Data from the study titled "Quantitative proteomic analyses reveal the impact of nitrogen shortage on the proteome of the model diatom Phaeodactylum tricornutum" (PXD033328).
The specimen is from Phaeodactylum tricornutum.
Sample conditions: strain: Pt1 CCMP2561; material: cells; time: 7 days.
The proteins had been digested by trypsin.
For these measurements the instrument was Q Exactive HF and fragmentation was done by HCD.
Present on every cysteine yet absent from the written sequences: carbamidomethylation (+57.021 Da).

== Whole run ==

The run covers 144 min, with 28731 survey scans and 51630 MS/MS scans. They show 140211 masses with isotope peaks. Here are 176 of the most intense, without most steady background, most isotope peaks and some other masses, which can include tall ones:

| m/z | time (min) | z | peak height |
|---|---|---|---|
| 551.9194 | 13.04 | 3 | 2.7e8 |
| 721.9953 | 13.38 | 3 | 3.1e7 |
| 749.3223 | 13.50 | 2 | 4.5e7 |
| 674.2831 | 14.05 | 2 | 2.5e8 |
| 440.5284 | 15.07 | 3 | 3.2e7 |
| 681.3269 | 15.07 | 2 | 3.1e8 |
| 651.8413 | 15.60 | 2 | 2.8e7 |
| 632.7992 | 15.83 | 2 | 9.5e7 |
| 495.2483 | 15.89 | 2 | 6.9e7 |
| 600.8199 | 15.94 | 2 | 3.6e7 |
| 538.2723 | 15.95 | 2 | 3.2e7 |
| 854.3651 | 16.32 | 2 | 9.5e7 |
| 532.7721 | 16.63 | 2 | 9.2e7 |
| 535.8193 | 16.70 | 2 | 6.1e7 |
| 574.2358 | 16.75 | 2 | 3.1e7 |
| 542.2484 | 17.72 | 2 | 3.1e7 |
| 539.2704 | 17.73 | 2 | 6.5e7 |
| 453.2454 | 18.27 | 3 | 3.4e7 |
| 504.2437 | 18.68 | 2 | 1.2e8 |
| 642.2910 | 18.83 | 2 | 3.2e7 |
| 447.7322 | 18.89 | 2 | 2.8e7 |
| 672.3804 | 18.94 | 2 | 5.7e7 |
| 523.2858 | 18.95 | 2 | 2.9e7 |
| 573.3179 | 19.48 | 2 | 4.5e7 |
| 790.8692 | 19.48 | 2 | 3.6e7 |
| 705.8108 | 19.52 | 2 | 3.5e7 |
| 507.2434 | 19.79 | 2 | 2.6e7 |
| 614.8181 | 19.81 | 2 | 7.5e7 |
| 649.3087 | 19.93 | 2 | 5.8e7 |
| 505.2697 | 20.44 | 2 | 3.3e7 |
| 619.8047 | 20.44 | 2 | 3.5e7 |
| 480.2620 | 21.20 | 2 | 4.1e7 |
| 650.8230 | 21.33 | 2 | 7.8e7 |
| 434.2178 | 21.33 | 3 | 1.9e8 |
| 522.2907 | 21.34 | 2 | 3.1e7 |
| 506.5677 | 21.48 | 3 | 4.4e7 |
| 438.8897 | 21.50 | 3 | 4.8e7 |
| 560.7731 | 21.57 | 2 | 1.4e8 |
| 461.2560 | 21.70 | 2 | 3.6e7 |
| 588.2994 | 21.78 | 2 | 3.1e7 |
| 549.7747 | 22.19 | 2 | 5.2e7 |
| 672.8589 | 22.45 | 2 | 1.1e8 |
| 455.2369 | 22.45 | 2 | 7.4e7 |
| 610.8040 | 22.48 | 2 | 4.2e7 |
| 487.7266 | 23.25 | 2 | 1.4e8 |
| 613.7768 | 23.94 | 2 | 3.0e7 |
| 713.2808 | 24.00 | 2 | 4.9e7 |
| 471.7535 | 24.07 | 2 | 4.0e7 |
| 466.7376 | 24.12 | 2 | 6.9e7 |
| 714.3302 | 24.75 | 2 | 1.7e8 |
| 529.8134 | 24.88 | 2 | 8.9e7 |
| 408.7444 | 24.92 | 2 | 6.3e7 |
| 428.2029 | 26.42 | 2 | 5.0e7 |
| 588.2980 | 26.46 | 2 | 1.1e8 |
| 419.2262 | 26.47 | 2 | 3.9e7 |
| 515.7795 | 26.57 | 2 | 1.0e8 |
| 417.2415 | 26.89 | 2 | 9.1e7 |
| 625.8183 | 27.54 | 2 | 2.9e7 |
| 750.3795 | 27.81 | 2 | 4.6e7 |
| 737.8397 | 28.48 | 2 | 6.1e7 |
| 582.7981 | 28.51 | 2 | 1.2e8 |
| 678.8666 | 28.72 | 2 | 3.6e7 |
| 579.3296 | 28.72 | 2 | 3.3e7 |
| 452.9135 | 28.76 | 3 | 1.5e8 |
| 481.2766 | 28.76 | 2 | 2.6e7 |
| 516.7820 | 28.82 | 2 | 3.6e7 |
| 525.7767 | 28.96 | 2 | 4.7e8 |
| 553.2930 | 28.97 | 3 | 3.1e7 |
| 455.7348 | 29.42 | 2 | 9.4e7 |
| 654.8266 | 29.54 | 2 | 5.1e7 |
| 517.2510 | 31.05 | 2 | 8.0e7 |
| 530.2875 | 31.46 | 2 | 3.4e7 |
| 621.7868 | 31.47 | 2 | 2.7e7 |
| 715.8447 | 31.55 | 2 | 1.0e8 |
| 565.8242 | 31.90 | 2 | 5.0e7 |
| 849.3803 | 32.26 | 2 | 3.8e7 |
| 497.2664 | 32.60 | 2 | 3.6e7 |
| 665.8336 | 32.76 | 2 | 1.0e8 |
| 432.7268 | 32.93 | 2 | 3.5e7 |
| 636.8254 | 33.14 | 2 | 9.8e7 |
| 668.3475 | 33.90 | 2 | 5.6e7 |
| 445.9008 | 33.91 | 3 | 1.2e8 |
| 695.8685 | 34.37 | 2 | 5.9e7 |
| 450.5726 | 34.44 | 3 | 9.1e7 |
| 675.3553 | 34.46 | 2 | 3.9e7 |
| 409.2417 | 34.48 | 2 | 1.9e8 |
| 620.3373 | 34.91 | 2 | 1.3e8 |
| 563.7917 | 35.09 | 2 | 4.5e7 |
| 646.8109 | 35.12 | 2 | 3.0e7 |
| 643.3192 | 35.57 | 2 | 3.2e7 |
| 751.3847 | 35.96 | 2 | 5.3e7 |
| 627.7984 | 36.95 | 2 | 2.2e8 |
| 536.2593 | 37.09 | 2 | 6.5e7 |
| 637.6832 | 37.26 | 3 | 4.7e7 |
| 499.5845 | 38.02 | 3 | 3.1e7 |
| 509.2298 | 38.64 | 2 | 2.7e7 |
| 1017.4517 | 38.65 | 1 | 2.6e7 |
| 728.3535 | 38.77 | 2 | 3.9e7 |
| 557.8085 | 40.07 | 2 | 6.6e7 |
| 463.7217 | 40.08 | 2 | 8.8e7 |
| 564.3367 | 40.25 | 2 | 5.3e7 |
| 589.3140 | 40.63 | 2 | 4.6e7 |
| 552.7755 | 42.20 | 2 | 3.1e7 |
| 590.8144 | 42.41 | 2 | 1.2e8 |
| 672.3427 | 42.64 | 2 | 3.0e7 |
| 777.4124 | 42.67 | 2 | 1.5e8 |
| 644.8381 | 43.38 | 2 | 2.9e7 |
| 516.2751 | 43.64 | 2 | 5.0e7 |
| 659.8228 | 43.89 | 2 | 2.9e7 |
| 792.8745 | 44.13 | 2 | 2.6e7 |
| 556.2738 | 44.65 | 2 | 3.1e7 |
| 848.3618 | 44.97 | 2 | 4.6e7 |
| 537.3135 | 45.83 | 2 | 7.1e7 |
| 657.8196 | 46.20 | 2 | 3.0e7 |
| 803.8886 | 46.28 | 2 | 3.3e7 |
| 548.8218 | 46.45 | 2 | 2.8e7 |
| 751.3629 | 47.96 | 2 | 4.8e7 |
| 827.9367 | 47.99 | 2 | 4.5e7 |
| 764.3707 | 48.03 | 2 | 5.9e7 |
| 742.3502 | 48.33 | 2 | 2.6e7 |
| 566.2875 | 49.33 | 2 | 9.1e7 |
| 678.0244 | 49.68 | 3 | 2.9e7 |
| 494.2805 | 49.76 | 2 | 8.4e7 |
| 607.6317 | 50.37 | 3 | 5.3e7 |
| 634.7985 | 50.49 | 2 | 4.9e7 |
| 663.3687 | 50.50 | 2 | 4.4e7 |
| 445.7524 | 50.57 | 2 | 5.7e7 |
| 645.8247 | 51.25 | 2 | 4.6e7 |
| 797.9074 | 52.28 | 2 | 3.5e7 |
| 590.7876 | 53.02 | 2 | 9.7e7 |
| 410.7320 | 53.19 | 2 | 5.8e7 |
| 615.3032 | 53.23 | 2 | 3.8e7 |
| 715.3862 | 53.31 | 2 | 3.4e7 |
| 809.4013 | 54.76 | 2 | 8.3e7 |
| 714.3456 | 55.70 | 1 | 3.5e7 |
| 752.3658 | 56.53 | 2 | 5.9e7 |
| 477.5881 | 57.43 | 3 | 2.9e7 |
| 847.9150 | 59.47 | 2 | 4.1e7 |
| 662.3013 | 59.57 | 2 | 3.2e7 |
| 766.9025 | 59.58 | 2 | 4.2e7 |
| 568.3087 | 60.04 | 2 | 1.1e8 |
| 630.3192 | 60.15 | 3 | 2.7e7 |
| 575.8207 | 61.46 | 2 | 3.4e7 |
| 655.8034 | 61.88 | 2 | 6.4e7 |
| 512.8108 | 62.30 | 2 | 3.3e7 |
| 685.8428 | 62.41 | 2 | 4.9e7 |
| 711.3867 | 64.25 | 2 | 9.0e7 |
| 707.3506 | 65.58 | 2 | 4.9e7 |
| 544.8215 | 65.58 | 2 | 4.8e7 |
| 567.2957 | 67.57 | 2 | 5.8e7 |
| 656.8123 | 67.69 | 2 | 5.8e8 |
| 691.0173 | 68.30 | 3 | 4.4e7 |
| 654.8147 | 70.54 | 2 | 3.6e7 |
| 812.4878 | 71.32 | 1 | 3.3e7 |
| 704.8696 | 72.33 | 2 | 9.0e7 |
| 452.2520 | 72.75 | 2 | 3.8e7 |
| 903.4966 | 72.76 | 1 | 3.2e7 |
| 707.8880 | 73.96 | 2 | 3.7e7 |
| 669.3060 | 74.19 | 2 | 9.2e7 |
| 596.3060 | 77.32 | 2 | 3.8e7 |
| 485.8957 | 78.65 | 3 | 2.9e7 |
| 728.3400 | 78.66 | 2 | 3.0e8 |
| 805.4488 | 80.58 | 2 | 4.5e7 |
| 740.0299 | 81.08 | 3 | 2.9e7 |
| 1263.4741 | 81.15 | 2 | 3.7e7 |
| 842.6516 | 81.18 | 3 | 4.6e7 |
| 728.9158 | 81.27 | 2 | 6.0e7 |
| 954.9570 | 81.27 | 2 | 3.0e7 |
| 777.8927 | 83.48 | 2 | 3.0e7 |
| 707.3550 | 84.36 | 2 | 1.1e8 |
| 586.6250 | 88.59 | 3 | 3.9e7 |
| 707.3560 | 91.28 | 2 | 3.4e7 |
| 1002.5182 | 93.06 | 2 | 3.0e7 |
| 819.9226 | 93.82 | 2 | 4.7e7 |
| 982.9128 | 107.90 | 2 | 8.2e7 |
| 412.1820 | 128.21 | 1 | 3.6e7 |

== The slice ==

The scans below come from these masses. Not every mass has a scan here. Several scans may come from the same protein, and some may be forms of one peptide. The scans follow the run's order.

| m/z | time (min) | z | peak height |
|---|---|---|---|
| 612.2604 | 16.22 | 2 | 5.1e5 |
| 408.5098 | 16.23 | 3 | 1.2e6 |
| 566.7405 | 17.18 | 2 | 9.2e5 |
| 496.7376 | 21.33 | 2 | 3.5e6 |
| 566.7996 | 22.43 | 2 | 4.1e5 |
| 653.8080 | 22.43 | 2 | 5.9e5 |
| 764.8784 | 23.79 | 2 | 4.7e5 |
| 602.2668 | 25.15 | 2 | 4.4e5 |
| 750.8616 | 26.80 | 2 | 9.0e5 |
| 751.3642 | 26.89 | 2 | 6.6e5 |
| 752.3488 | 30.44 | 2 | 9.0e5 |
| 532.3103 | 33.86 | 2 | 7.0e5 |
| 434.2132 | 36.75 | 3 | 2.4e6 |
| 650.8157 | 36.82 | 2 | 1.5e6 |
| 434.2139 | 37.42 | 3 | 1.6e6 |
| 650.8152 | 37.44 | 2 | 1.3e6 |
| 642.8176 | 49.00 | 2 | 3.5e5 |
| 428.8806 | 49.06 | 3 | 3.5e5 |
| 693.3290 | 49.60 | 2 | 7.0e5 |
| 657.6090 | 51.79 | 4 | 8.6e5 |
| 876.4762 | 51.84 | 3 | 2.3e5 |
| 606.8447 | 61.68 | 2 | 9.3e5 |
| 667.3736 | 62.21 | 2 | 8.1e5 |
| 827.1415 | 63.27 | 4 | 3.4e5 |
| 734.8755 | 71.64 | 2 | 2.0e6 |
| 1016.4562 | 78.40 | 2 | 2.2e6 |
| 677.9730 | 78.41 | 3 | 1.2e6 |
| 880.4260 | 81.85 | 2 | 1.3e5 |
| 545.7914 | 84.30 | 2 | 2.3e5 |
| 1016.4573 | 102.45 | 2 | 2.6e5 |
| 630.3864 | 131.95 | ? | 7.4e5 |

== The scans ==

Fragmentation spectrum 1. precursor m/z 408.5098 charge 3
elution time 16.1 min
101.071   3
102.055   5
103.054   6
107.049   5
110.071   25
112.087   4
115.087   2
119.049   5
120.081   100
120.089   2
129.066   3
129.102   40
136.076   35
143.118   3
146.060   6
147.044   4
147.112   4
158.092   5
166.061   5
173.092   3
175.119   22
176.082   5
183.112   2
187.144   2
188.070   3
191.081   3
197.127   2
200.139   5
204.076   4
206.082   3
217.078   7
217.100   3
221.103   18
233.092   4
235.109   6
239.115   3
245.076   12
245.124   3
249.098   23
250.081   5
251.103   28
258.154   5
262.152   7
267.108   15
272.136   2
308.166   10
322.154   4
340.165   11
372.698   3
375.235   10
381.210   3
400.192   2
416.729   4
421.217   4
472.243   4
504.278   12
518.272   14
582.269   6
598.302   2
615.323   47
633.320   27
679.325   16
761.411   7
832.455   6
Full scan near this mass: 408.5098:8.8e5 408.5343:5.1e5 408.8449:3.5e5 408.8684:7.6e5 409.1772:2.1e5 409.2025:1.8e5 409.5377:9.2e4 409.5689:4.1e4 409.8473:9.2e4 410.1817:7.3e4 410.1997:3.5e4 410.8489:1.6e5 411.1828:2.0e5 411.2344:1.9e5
Peaks accounted for:
y1 +R: 175.119
y2 +M[Oxidation]: 322.154
y4 +PY: 582.269
y5 +P: 679.325
y5++: 340.165
y1-NH3: 158.092
y2-CH4SO: 258.154
y3-CH4SO: 421.217
y4-CH4SO: 518.272
y5-CH4SO: 615.323
y5-CH4SO++: 308.166
a2: 251.103
immonium E: 102.055
immonium H: 110.071
immonium R-NH3: 112.087
immonium Y: 136.076
First choice: DYEHPPYM[Oxidation]R (almost certain)
Probable second peptide in the scan: FDEAKEELSR/3 at m/z 408.53, with y2 262.152, y3 375.235, y4 504.278, y5 633.320, y6 761.411, y7 832.455

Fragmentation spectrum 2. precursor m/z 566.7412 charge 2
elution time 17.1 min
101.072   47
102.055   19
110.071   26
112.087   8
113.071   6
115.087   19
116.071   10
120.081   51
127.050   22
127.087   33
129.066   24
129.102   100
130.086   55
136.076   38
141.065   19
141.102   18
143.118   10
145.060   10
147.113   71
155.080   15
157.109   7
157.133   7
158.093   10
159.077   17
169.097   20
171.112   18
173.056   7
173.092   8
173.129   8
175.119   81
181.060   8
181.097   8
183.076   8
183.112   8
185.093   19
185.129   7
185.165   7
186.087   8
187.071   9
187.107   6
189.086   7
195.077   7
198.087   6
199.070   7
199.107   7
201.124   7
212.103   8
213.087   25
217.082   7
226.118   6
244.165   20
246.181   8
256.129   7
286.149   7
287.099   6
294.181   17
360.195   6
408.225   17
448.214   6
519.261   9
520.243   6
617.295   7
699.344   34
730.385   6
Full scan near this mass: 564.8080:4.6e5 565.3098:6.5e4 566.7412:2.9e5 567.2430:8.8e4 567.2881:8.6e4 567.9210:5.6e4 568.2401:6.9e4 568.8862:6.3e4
Peaks accounted for:
y1 +K: 147.113
y2 +F: 294.181
y3 +N: 408.225
y5 +YQ: 699.344
b2 +GD: 173.056
b3 +N: 287.099
y1-H2O: 129.102
y1-NH3: 130.086
y4-NH3: 519.261
a2: 145.060
immonium Q: 101.072
immonium F: 120.081
immonium Y: 136.076
First choice: GDNM[Oxidation]YQNFK (almost certain)

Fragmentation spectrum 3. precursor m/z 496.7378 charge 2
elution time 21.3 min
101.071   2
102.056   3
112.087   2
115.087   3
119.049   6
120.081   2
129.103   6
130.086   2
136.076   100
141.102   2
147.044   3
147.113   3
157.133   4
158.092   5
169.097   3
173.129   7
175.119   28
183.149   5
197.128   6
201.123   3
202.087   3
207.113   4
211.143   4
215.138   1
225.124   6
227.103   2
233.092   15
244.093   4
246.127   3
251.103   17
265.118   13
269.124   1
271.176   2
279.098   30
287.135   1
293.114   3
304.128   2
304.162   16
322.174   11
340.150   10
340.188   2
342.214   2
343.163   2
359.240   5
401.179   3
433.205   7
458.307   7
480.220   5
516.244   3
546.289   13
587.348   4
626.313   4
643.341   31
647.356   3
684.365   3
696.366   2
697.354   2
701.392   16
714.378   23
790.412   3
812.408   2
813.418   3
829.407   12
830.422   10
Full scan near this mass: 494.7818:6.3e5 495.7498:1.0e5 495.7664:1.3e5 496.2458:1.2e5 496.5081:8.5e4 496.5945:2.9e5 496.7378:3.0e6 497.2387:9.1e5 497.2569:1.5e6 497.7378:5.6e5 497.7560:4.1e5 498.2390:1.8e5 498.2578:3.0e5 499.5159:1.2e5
Peaks accounted for:
y1 +R: 175.119
y2 +E: 304.162
y3 +E: 433.205
y4 +L: 546.289
y5 +P: 643.341
y5++: 322.174
y6 +A: 714.378
y7 +D: 829.407
b2 +YD: 279.098
y1-NH3: 158.092
y2-NH3: 287.135
y5-NH3: 626.313
y6-H2O: 696.366
y6-NH3: 697.354
a2: 251.103
int. AP-CO: 141.102
int. AP: 169.097
int. PL-CO: 183.149
int. PL: 211.143
int. PLE: 340.188
immonium E: 102.056
immonium R-NH3: 112.087
immonium Y: 136.076
First choice: YDAPLEER (almost certain)

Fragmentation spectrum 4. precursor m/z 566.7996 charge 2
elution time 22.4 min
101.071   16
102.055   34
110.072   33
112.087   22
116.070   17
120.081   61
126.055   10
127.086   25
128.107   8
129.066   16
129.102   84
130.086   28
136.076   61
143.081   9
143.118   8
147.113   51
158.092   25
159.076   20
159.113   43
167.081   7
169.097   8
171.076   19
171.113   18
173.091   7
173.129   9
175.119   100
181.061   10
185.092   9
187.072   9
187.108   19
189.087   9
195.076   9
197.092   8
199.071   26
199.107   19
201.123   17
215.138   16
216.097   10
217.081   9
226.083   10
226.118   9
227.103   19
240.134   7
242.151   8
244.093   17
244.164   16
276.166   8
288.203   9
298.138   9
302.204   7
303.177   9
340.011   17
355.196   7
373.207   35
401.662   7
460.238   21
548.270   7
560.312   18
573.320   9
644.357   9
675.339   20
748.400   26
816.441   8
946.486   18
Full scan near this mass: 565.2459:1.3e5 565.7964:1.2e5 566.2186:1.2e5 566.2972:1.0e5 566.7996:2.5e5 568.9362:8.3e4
Peaks accounted for:
y1 +K: 147.113
y3 +PE: 373.207
y4 +S: 460.238
y5 +I: 573.320
y6 +A: 644.357
y8 +AT: 816.441
b2 +ES: 217.081
y1-H2O: 129.102
y1-NH3: 130.086
y3-H2O: 355.196
b2-H2O: 199.071
b3-H2O: 298.138
a1: 102.055
a2: 189.087
First choice: ESVATAISPEK isolated at M+1 (highly likely)

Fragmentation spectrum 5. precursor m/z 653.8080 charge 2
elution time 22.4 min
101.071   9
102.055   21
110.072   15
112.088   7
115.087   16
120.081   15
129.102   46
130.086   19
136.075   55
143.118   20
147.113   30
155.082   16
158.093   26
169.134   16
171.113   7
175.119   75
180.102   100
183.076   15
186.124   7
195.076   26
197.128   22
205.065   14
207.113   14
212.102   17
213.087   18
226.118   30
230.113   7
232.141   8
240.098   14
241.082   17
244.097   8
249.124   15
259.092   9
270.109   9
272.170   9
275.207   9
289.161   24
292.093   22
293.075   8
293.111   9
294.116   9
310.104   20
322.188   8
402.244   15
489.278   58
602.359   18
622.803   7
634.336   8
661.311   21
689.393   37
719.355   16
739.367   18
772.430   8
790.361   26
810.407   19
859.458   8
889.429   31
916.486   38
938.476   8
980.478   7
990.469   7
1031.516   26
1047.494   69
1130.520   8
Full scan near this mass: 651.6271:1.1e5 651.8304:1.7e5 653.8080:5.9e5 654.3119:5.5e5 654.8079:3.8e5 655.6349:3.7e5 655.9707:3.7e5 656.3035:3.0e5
Peaks accounted for:
y1 +R: 175.119
y2 +G: 232.141
y3 +G: 289.161
y4 +I: 402.244
y5 +S: 489.278
y6 +I: 602.359
y7 +S: 689.393
y10 +GSM[Oxidation]: 980.478
b2 +NP: 212.102
y1-NH3: 158.093
y8-CH4SO: 772.430
y9-CH4SO: 859.458
y10-CH4SO: 916.486
y11-CH4SO: 1031.516
b2-NH3: 195.076
b3-NH3: 310.104
int. PDG: 270.109
int. GSM[Oxidation]: 292.093
immonium R-NH3: 112.088
First choice: NPDGSM[Oxidation]SISIGGR (almost certain)

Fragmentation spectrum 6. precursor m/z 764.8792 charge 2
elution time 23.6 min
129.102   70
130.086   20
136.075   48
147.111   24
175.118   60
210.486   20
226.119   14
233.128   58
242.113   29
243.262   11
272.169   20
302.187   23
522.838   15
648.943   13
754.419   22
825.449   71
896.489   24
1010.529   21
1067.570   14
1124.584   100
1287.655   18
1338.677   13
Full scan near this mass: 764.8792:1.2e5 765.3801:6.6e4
Peaks accounted for:
y1 +R: 175.118
y2 +P: 272.169
y8: 754.419
y9 +A: 825.449
y10 +A: 896.489
y11 +N: 1010.529
y12 +G: 1067.570
y13 +G: 1124.584
y14 +Y: 1287.655
b3 +SGP: 242.113
immonium Y: 136.075
First choice: SGPYGGNAASGGPIAPR (almost certain)

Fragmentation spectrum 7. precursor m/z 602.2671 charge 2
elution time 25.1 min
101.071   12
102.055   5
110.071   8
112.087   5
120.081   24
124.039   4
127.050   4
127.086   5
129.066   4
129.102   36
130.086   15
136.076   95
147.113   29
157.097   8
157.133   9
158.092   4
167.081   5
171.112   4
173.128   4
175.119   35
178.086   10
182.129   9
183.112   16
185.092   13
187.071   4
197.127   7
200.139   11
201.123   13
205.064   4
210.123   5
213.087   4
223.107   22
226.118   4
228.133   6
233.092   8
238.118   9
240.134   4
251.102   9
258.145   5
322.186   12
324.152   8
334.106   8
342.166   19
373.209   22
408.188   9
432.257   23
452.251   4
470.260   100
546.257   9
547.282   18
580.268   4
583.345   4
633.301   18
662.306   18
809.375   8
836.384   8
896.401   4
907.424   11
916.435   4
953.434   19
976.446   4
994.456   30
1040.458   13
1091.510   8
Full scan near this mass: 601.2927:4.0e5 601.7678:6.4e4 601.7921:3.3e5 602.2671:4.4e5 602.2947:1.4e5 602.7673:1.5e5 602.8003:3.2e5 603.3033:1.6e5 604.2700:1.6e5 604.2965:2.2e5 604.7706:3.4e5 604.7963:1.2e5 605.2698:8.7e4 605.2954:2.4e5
Peaks accounted for:
y1 +R: 175.119
y4 +AVS: 432.257
y5 +D: 547.282
y6 +D: 662.306
y7 +F: 809.375
y8 +S: 896.401
y9 +G: 953.434
y10 +S: 1040.458
b2 +YS: 251.102
y1-NH3: 158.092
b2-H2O: 233.092
a2: 223.107
int. AVS-H2O: 240.134
int. AVS: 258.145
immonium R-NH3: 112.087
immonium F: 120.081
immonium Y: 136.076
First choice: YSGSFDDAVSR (almost certain)
Probable second peptide in the scan: LPSAQQEEFR/2 at m/z 602.80, with y2 322.186, y4 580.268, y6 836.384, y7 907.424, y8 994.456, y9 1091.510

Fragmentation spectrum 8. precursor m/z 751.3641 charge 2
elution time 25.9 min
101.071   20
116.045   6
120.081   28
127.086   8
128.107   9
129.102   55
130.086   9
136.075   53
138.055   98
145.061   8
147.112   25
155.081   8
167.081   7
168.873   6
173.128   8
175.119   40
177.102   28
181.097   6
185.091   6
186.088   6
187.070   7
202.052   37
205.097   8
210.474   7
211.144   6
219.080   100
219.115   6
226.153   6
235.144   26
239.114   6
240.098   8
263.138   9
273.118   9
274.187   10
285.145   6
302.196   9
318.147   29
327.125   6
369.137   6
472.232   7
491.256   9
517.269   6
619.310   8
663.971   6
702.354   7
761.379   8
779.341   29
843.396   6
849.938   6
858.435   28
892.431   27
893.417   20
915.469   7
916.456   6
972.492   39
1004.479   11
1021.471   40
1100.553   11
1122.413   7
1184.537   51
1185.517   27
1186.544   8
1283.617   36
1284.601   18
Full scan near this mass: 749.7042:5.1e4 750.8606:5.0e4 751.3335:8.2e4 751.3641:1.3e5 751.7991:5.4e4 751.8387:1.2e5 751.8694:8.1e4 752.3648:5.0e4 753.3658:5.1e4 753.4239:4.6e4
Peaks accounted for:
y1 +R: 175.119
y2 +V: 274.187
y5 +GGE: 517.269
y8 +PPF: 858.435
y9 +G: 915.469
y10 +G: 972.492
y11 +Q: 1100.553
b2 +SG: 145.061
b3 +Q: 273.118
immonium Q: 101.071
immonium F: 120.081
First choice: SGQQQGGPPFGGEVR isolated at M+1 (almost certain)

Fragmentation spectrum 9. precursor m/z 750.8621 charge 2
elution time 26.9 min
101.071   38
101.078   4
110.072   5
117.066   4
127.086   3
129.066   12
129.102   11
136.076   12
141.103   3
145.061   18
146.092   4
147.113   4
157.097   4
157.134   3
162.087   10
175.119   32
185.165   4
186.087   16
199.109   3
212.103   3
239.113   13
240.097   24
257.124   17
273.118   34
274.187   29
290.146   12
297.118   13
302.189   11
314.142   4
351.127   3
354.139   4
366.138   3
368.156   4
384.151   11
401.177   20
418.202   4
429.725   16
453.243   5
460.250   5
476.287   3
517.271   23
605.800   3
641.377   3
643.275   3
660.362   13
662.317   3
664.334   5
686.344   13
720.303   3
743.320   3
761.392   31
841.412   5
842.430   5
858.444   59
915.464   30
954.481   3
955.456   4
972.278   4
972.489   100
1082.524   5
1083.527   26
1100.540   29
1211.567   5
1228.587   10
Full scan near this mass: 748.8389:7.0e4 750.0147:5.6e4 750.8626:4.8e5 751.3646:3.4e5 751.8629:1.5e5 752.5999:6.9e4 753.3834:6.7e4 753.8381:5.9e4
Peaks accounted for:
y1 +R: 175.119
y2 +V: 274.187
y4 +GE: 460.250
y5 +G: 517.271
y6 +F: 664.334
y7 +P: 761.392
y8 +P: 858.444
y8++: 429.725
y9 +G: 915.464
y10 +G: 972.489
y11 +Q: 1100.540
b2 +SG: 145.061
b3 +Q: 273.118
b4 +Q: 401.177
b7 +QGG: 643.275
y8-NH3: 841.412
y10-H2O: 954.481
y10-NH3: 955.456
y11-NH3: 1083.527
y12-NH3: 1211.567
y12-H2O++: 605.800
b4-NH3: 384.151
a2: 117.066
int. GQ: 186.087
int. GGP: 212.103
int. QQ: 257.124
int. GQQ: 314.142
immonium Q: 101.071
First choice: SGQQQGGPPFGGEVR (almost certain)

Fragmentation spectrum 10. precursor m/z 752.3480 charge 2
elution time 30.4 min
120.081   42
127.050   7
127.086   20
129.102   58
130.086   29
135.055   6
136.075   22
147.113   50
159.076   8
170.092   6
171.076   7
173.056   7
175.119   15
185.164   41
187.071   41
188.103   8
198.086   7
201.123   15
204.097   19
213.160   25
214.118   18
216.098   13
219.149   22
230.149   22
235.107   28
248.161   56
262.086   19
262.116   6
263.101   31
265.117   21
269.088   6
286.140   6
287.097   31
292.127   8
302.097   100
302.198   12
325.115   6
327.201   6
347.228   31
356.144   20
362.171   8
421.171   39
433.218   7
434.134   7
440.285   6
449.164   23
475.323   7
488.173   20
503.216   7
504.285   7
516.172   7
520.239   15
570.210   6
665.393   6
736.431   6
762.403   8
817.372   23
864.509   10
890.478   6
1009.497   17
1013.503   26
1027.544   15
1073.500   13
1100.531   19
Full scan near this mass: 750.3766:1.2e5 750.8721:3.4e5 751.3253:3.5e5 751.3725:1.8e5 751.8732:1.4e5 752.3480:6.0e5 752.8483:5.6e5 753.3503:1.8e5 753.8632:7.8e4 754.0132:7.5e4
Peaks accounted for: no ion series assigned
First choice: no confident match

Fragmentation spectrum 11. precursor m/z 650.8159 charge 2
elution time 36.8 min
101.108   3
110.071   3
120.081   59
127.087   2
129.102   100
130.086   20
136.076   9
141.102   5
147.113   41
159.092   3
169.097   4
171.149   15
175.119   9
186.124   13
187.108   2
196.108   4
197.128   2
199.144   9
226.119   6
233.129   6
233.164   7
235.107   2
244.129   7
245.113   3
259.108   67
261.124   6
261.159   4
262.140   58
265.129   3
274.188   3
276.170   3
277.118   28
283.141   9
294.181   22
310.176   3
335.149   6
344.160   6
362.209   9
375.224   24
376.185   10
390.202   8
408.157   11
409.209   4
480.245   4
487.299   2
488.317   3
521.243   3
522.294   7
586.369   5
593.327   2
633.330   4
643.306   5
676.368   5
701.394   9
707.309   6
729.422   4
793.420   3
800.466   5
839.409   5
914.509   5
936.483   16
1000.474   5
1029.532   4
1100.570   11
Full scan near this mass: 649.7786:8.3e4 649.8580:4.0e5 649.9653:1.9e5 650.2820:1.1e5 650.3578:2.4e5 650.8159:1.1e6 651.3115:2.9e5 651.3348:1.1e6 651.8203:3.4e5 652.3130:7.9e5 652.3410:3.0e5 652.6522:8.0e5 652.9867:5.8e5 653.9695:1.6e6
Peaks accounted for:
y1 +K: 147.113
y2 +F: 294.181
y3 +D: 409.209
y4 +A: 480.245
y5 +I: 593.327
y8 +PYM[Oxidation]: 1000.474
y1-H2O: 129.102
y1-NH3: 130.086
y2-H2O: 276.170
y6-CH4SO: 676.368
y8-CH4SO: 936.483
b3-H2O: 283.141
int. PYM[Oxidation]: 408.157
int. PYM[Oxidation]I: 521.243
int. PYM[Oxidation]IAD: 707.309
immonium K: 101.108
immonium F: 120.081
immonium Y: 136.076
First choice: DGKPYM[Oxidation]IADFK (highly likely)

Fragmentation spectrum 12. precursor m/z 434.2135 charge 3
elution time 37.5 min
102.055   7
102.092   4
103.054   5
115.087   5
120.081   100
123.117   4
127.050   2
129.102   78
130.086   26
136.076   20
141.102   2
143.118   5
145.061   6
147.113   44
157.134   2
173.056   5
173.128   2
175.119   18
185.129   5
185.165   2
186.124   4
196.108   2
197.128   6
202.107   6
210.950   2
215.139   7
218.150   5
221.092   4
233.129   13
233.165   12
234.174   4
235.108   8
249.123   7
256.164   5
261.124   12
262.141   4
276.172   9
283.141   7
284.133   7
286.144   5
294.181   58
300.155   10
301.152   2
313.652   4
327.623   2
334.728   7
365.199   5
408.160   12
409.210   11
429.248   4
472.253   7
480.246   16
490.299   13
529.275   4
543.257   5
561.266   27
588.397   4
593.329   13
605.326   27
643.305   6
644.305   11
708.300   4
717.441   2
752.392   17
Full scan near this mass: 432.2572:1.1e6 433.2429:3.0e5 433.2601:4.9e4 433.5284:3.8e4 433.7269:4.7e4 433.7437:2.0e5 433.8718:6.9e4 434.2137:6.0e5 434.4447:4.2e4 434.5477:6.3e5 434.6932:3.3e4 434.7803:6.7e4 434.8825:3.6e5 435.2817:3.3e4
Same neutral mass as scan 11, in a different charge state. Shared peaks include scan 11's y1, y2, y3, y4 and y5.
Peaks accounted for:
y1 +K: 147.113
y2 +F: 294.181
y3 +D: 409.210
y4 +A: 480.246
y5 +I: 593.329
b2 +DG: 173.056
b3 +K: 301.152
b5 +PY: 561.266
b6 +M[Oxidation]: 708.300
y1-H2O: 129.102
y1-NH3: 130.086
y2-H2O: 276.172
b3-H2O: 283.141
b5-H2O: 543.257
b6-CH4SO: 644.305
a2: 145.061
int. IA-CO: 157.134
int. IA: 185.129
int. GK: 186.124
int. PY-CO: 233.129
int. PY: 261.124
int. IAD: 300.155
int. PYM[Oxidation]: 408.160
immonium F: 120.081
immonium Y: 136.076
First choice: DGKPYM[Oxidation]IADFK (almost certain)

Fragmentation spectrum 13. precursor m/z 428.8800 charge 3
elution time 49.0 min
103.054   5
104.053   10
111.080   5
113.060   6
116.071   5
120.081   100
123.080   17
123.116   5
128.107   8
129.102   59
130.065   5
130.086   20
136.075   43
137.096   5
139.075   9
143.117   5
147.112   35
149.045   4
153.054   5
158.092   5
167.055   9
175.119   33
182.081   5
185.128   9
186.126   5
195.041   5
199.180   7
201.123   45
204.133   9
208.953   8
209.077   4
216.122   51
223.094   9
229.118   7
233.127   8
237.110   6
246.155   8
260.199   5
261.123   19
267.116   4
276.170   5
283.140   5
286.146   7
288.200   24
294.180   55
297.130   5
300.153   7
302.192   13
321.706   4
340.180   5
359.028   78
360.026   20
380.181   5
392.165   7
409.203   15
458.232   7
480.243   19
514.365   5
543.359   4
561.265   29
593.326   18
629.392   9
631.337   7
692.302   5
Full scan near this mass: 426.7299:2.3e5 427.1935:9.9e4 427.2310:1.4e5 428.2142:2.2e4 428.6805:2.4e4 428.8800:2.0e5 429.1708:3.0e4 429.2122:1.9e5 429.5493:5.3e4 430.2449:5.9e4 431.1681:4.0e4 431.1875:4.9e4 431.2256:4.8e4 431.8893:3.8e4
Against scan 11, the neutral mass is about 16.00 Da lighter. Shared peaks include that scan's y1, y2, y3, y4 and y5.
Peaks accounted for:
y1 +K: 147.112
y2 +F: 294.180
y3 +D: 409.203
y4 +A: 480.243
y5 +I: 593.326
b5: 561.265
b6 +M: 692.302
y1-H2O: 129.102
y1-NH3: 130.086
y2-H2O: 276.170
b3-H2O: 283.140
int. IAD: 300.153
immonium M: 104.053
immonium F: 120.081
immonium Y: 136.075
First choice: DGKPYMIADFK (almost certain)

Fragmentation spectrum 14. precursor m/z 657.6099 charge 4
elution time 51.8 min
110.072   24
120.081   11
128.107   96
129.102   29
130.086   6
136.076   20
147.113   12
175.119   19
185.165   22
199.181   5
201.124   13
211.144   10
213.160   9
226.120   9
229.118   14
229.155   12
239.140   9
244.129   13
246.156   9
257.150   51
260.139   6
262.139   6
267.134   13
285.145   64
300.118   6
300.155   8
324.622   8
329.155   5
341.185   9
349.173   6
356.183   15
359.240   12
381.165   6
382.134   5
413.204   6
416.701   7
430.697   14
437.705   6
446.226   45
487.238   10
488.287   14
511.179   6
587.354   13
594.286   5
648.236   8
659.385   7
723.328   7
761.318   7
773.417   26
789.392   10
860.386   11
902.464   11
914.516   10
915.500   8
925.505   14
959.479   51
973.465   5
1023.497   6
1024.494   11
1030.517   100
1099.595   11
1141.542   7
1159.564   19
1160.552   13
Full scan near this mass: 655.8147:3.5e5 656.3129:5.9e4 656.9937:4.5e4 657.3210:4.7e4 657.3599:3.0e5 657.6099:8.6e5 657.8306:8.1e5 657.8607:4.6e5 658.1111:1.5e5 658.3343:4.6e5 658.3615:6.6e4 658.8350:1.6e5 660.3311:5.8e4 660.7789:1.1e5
Peaks accounted for:
y1 +K: 147.113
y2 +D: 262.139
y3 +S: 349.173
y4 +P: 446.226
y11: 1099.595
b2 +IV: 213.160
b5 +HED: 594.286
b6 +E: 723.328
b7 +H: 860.386
b7++: 430.697
b8 +I: 973.465
b8++: 487.238
y1-H2O: 129.102
y1-NH3: 130.086
y2-H2O: 244.129
a2: 185.165
int. PSD: 300.118
int. HED: 382.134
int. HEDE: 511.179
immonium H: 110.072
First choice: IVHEDEHIIVVDKPSGVLTVPSDK isolated at M+1 (highly likely)

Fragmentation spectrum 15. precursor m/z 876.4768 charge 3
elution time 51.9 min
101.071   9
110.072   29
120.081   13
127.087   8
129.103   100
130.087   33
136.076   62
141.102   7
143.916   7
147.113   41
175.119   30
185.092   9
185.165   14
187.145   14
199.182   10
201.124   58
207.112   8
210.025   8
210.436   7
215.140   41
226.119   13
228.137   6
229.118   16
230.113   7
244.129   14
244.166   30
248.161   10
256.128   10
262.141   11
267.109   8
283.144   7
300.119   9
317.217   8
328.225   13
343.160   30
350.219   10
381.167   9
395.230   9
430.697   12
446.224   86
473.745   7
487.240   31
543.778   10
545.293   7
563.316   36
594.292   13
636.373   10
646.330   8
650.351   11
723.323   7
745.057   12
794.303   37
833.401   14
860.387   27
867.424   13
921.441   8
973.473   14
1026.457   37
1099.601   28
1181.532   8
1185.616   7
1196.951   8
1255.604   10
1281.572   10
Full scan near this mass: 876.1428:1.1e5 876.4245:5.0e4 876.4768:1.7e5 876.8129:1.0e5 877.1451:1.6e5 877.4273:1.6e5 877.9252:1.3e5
Peaks accounted for:
y1 +K: 147.113
y2 +D: 262.141
y4 +PS: 446.224
y5 +V: 545.293
y6 +T: 646.330
y11: 1099.601
b3 +IVH: 350.219
b5 +ED: 594.292
b6 +E: 723.323
b7 +H: 860.387
b7++: 430.697
b8 +I: 973.473
b8++: 487.240
b9++ +I: 543.778
b10 +V: 1185.616
y1-H2O: 129.103
y1-NH3: 130.087
y2-H2O: 244.129
a2: 185.165
int. PSD: 300.119
immonium H: 110.072
First choice: IVHEDEHIIVVDKPSGVLTVPSDK isolated at M+1 (almost certain)

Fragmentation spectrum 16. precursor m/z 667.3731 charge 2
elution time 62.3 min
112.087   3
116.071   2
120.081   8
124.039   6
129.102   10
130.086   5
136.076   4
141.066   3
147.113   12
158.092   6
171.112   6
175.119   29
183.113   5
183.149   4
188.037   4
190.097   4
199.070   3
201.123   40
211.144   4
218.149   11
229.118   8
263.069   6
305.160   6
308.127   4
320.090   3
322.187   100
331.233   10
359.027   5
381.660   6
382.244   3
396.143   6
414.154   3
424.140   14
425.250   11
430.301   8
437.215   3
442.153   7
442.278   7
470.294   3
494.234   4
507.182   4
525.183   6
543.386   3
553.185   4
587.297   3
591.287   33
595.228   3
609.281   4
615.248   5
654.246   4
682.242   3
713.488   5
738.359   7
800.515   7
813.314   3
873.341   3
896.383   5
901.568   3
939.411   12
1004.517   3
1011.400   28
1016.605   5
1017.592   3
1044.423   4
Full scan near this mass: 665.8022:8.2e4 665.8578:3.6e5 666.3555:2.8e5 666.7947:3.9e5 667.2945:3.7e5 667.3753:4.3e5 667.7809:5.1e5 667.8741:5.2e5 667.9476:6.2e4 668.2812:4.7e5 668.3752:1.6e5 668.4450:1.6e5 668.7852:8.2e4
Peaks accounted for:
y1 +K: 147.113
y2 +A: 218.149
y3 +L: 331.233
y4 +V: 430.301
y5 +I: 543.386
y7 +GL: 713.488
y8 +S: 800.515
y9 +T: 901.568
y10 +D: 1016.605
b2 +LG: 171.112
y1-H2O: 129.102
y1-NH3: 130.086
y2-NH3: 201.123
int. GM[Oxidation]D: 320.090
First choice: LGM[Oxidation]DTSGLIVLAK (almost certain)

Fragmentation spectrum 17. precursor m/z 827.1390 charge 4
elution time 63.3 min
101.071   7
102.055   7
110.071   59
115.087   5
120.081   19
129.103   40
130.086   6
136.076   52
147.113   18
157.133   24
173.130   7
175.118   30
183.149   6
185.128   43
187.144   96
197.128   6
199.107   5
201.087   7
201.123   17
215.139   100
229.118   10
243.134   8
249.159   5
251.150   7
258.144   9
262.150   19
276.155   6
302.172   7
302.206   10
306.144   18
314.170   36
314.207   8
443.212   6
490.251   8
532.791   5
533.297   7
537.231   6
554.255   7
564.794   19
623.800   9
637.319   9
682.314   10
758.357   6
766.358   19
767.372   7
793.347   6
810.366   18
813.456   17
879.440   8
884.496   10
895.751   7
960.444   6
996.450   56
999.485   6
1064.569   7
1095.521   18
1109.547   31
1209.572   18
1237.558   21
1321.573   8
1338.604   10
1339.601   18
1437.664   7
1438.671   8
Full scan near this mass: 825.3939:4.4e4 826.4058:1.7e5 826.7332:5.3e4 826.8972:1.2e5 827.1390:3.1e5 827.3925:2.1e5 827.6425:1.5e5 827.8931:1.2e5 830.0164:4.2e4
Peaks accounted for:
y1 +R: 175.118
y2 +S: 262.150
y4 +YE: 554.255
y5 +Q: 682.314
y6 +Q: 810.366
y7 +W: 996.450
y9++ +HL: 623.800
y19++: 1237.558
b2 +IA: 185.128
b3 +E: 314.170
y4-NH3: 537.231
y6-NH3: 793.347
a2: 157.133
int. AEIE: 443.212
immonium Q: 101.071
immonium E: 102.055
immonium H: 110.071
immonium Y: 136.076
First choice: IAEIEM[Oxidation]KPEDERTEEEIHLWQQYESR isolated at M+1 (highly likely)

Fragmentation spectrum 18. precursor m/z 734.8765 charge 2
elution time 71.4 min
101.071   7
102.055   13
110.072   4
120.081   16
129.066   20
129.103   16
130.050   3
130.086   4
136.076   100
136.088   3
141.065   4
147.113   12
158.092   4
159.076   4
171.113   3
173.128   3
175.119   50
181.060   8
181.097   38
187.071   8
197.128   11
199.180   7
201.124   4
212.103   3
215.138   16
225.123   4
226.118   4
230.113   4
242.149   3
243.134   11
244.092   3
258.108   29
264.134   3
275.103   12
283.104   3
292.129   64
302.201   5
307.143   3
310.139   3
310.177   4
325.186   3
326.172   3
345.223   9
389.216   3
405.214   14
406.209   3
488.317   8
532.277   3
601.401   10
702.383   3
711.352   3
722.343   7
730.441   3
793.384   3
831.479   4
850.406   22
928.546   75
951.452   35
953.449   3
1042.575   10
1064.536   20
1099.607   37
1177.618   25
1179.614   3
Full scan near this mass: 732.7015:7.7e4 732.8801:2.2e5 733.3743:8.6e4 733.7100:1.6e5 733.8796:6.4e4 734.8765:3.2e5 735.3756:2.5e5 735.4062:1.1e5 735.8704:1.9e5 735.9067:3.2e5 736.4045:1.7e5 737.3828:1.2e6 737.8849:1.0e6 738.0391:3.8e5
Peaks accounted for:
y1 +R: 175.119
y3 +VD: 389.216
y6 +GFE: 722.343
y7 +A: 793.384
y8 +G: 850.406
y9 +T: 951.452
y10 +L: 1064.536
y11 +L: 1177.618
b2 +YQ: 292.129
b3 +L: 405.214
b11: 1179.614
y1-NH3: 158.092
b2-NH3: 275.103
a2: 264.134
int. GA: 129.066
int. TG-H2O: 141.065
int. TG: 159.076
int. LT-H2O: 197.128
int. TGA-H2O: 212.103
int. LT: 215.138
int. TGA: 230.113
int. QL: 242.149
immonium Q: 101.071
immonium E: 102.055
immonium F: 120.081
immonium Y: 136.076
First choice: YQLLTGAGFEVDR (almost certain)

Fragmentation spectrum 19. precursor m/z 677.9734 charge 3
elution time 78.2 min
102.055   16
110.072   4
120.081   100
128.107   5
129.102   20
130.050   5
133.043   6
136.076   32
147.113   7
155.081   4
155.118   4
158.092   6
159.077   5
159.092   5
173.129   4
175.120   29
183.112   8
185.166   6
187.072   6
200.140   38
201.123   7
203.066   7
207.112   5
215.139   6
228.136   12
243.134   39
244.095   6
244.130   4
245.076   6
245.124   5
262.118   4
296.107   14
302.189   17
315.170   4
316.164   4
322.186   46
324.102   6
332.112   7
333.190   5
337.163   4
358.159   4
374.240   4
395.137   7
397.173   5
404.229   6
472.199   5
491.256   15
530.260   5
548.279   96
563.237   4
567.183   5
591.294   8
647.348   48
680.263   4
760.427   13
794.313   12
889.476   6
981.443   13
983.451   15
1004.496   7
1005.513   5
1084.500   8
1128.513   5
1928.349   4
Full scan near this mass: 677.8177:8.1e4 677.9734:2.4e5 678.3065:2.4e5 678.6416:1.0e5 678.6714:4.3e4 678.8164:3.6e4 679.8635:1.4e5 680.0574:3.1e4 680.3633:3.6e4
Peaks accounted for:
y1 +R: 175.120
y3 +AS: 333.190
y4 +A: 404.229
y5 +S: 491.256
y6 +G: 548.279
y7 +V: 647.348
y8 +L: 760.427
y9 +E: 889.476
y10 +D: 1004.496
b2 +CY: 324.102
b3 +A: 395.137
b5 +DG: 567.183
b6 +L: 680.263
b7 +N: 794.313
y1-NH3: 158.092
y2-NH3: 245.124
y3-NH3: 316.164
y6-H2O: 530.260
y7-H2O++: 315.170
a1: 133.043
a2: 296.107
int. SA: 159.077
int. AD: 187.072
int. LN-CO: 200.140
int. SD: 203.066
int. EL-CO: 215.139
int. LN: 228.136
int. EL: 243.134
int. ADG: 244.095
int. VGS: 244.130
int. DE: 245.076
int. NF: 262.118
int. DEL: 358.159
immonium E: 102.055
immonium F: 120.081
immonium Y: 136.076
First choice: CYADGLNFSDELVGSAASR (almost certain)

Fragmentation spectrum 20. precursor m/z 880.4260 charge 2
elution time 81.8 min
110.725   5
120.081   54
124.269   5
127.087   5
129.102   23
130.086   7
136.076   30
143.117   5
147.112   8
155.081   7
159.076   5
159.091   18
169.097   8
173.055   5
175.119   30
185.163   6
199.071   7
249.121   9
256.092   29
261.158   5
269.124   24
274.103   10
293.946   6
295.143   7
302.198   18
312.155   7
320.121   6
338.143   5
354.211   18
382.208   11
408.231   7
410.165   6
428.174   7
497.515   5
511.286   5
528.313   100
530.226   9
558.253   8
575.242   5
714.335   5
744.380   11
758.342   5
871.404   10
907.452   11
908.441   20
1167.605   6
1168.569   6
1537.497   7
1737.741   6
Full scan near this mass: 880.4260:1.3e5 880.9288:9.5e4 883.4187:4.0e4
Peaks accounted for:
y1 +K: 147.112
y5: 528.313
y7 +SE: 744.380
y8 +Y: 907.452
y10 +FL: 1167.605
b2 +GD: 173.055
b3 +T: 274.103
y1-H2O: 129.102
y1-NH3: 130.086
y5-NH3: 511.286
b3-H2O: 256.092
b5-H2O: 428.174
b6-H2O: 575.242
int. PG-CO: 127.087
int. PG: 155.081
int. TF: 249.121
int. FL: 261.158
int. PGN: 269.124
int. FF: 295.143
int. PGNI: 382.208
immonium F: 120.081
immonium Y: 136.076
First choice: GDTATFFLYSEPGNIK (highly likely)

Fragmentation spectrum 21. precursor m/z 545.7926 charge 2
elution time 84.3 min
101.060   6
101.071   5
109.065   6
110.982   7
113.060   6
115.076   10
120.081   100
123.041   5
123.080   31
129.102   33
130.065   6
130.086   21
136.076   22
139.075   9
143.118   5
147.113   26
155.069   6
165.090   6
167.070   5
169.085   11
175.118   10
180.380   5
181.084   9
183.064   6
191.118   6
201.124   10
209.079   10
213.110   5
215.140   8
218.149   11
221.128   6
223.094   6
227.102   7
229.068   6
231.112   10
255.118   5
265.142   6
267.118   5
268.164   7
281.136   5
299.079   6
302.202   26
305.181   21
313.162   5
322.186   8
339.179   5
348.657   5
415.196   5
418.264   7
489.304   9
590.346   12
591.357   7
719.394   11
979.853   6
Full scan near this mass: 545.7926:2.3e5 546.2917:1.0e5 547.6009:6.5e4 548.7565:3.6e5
Peaks accounted for:
y1 +K: 147.113
y2 +A: 218.149
y3 +S: 305.181
y4 +L: 418.264
y5 +A: 489.304
y6 +T: 590.346
y7 +E: 719.394
y1-H2O: 129.102
y1-NH3: 130.086
y2-NH3: 201.124
a2: 231.112
immonium Q: 101.071
immonium F: 120.081
First choice: [Gln->pyro-Glu]-QFLETALSAK (almost certain)

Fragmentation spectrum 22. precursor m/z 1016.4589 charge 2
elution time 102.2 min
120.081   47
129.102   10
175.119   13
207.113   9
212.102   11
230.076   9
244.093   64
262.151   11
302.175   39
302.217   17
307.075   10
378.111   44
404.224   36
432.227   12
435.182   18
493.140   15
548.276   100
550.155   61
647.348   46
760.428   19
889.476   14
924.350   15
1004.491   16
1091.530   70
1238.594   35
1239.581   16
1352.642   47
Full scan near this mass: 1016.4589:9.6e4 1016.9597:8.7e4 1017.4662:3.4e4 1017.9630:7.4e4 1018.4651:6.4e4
The same neutral mass as scan 19, at another charge, but 24 min later. Recurring here: that scan's y1, y4, y6, y7, y8, y9 and y10.
Peaks accounted for:
y1 +R: 175.119
y2 +S: 262.151
y4 +AA: 404.224
y6 +GS: 548.276
y7 +V: 647.348
y8 +L: 760.428
y9 +E: 889.476
y10 +D: 1004.491
y11 +S: 1091.530
y12 +F: 1238.594
y13 +N: 1352.642
b8-NH3: 924.350
int. ADG: 244.093
immonium F: 120.081
First choice: CYADGLNFSDELVGSAASR (almost certain)

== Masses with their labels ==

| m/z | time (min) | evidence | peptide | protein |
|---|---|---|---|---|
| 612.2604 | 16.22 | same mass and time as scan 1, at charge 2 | DYEHPPYM[Oxidation]R | Pseudouridine synthase RsuA/RluA-like domain-containing protein (B5Y592) |
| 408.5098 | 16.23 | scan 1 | DYEHPPYM[Oxidation]R | Pseudouridine synthase RsuA/RluA-like domain-containing protein (B5Y592) |
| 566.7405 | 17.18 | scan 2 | GDNM[Oxidation]YQNFK | PsbP C-terminal domain-containing protein (A0A8J9T4G4) |
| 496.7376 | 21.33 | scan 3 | YDAPLEER | Uncharacterized protein (B7G9U8) |
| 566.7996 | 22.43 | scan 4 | ESVATAISPEK isolated at M+1 | - |
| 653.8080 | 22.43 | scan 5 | NPDGSM[Oxidation]SISIGGR | Uncharacterized protein (B7G9U8) |
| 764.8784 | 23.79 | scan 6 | SGPYGGNAASGGPIAPR | Uncharacterized protein (B7G9U8) |
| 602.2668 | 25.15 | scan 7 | YSGSFDDAVSR | SOUL heme-binding protein (B7FZG9) |
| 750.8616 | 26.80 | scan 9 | SGQQQGGPPFGGEVR | Uncharacterized protein (B7G9U8) |
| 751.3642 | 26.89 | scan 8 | SGQQQGGPPFGGEVR isolated at M+1 | Uncharacterized protein (B7G9U8) |
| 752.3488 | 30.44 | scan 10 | unlabelled | - |
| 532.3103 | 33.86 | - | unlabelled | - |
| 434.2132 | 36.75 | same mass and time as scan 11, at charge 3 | DGKPYM[Oxidation]IADFK | PsbP C-terminal domain-containing protein (A0A8J9T4G4) |
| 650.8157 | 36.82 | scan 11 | DGKPYM[Oxidation]IADFK | PsbP C-terminal domain-containing protein (A0A8J9T4G4) |
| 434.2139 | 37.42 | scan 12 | DGKPYM[Oxidation]IADFK | PsbP C-terminal domain-containing protein (A0A8J9T4G4) |
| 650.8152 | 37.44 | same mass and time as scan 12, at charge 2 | DGKPYM[Oxidation]IADFK | PsbP C-terminal domain-containing protein (A0A8J9T4G4) |
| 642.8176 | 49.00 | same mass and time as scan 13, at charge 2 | DGKPYMIADFK | PsbP C-terminal domain-containing protein (A0A8J9T4G4) |
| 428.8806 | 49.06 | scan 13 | DGKPYMIADFK | PsbP C-terminal domain-containing protein (A0A8J9T4G4) |
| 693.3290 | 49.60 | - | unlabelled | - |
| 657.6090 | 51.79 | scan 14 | IVHEDEHIIVVDKPSGVLTVPSDK isolated at M+1 | Pseudouridine synthase RsuA/RluA-like domain-containing protein (B5Y592) |
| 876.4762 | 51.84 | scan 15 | IVHEDEHIIVVDKPSGVLTVPSDK isolated at M+1 | Pseudouridine synthase RsuA/RluA-like domain-containing protein (B5Y592) |
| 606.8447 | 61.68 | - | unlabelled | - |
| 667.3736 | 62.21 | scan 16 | LGM[Oxidation]DTSGLIVLAK | Pseudouridine synthase RsuA/RluA-like domain-containing protein (B5Y592) |
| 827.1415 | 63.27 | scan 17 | IAEIEM[Oxidation]KPEDERTEEEIHLWQQYESR isolated at M+1 | Uncharacterized protein (B7G9U8) |
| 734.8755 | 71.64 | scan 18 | YQLLTGAGFEVDR | PsbP C-terminal domain-containing protein (A0A8J9T4G4) |
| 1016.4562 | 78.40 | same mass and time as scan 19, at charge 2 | CYADGLNFSDELVGSAASR | PsbP C-terminal domain-containing protein (A0A8J9T4G4) |
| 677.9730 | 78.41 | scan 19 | CYADGLNFSDELVGSAASR | PsbP C-terminal domain-containing protein (A0A8J9T4G4) |
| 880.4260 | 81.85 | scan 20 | GDTATFFLYSEPGNIK | PsbP C-terminal domain-containing protein (A0A8J9T4G4) |
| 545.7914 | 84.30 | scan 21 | [Gln->pyro-Glu]-QFLETALSAK | Uncharacterized protein (B7G9U8) |
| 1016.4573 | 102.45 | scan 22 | CYADGLNFSDELVGSAASR | PsbP C-terminal domain-containing protein (A0A8J9T4G4) |
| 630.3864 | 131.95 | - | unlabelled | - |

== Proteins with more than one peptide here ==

- Scans 1, 14, 15 and 16: 3 peptides of Pseudouridine synthase RsuA/RluA-like domain-containing protein (PHATR_10284, B5Y592). These scans cover residues 3-26, 54-66 and 109-117 of its 175 residues.
- Scans 2, 11, 12, 13, 18, 19, 20 and 22: 5 peptides of PsbP C-terminal domain-containing protein (PTTT1_LOCUS44859, A0A8J9T4G4). These scans cover residues 174-189, 211-219, 229-252 and 293-311 of its 315 residues.
- Scans 3, 5, 6, 8, 9, 17 and 21: 6 peptides of Uncharacterized protein (PHATRDRAFT_49212, B7G9U8). These scans cover residues 179-203, 280-305, 341-350 and 506-533 of its 561 residues.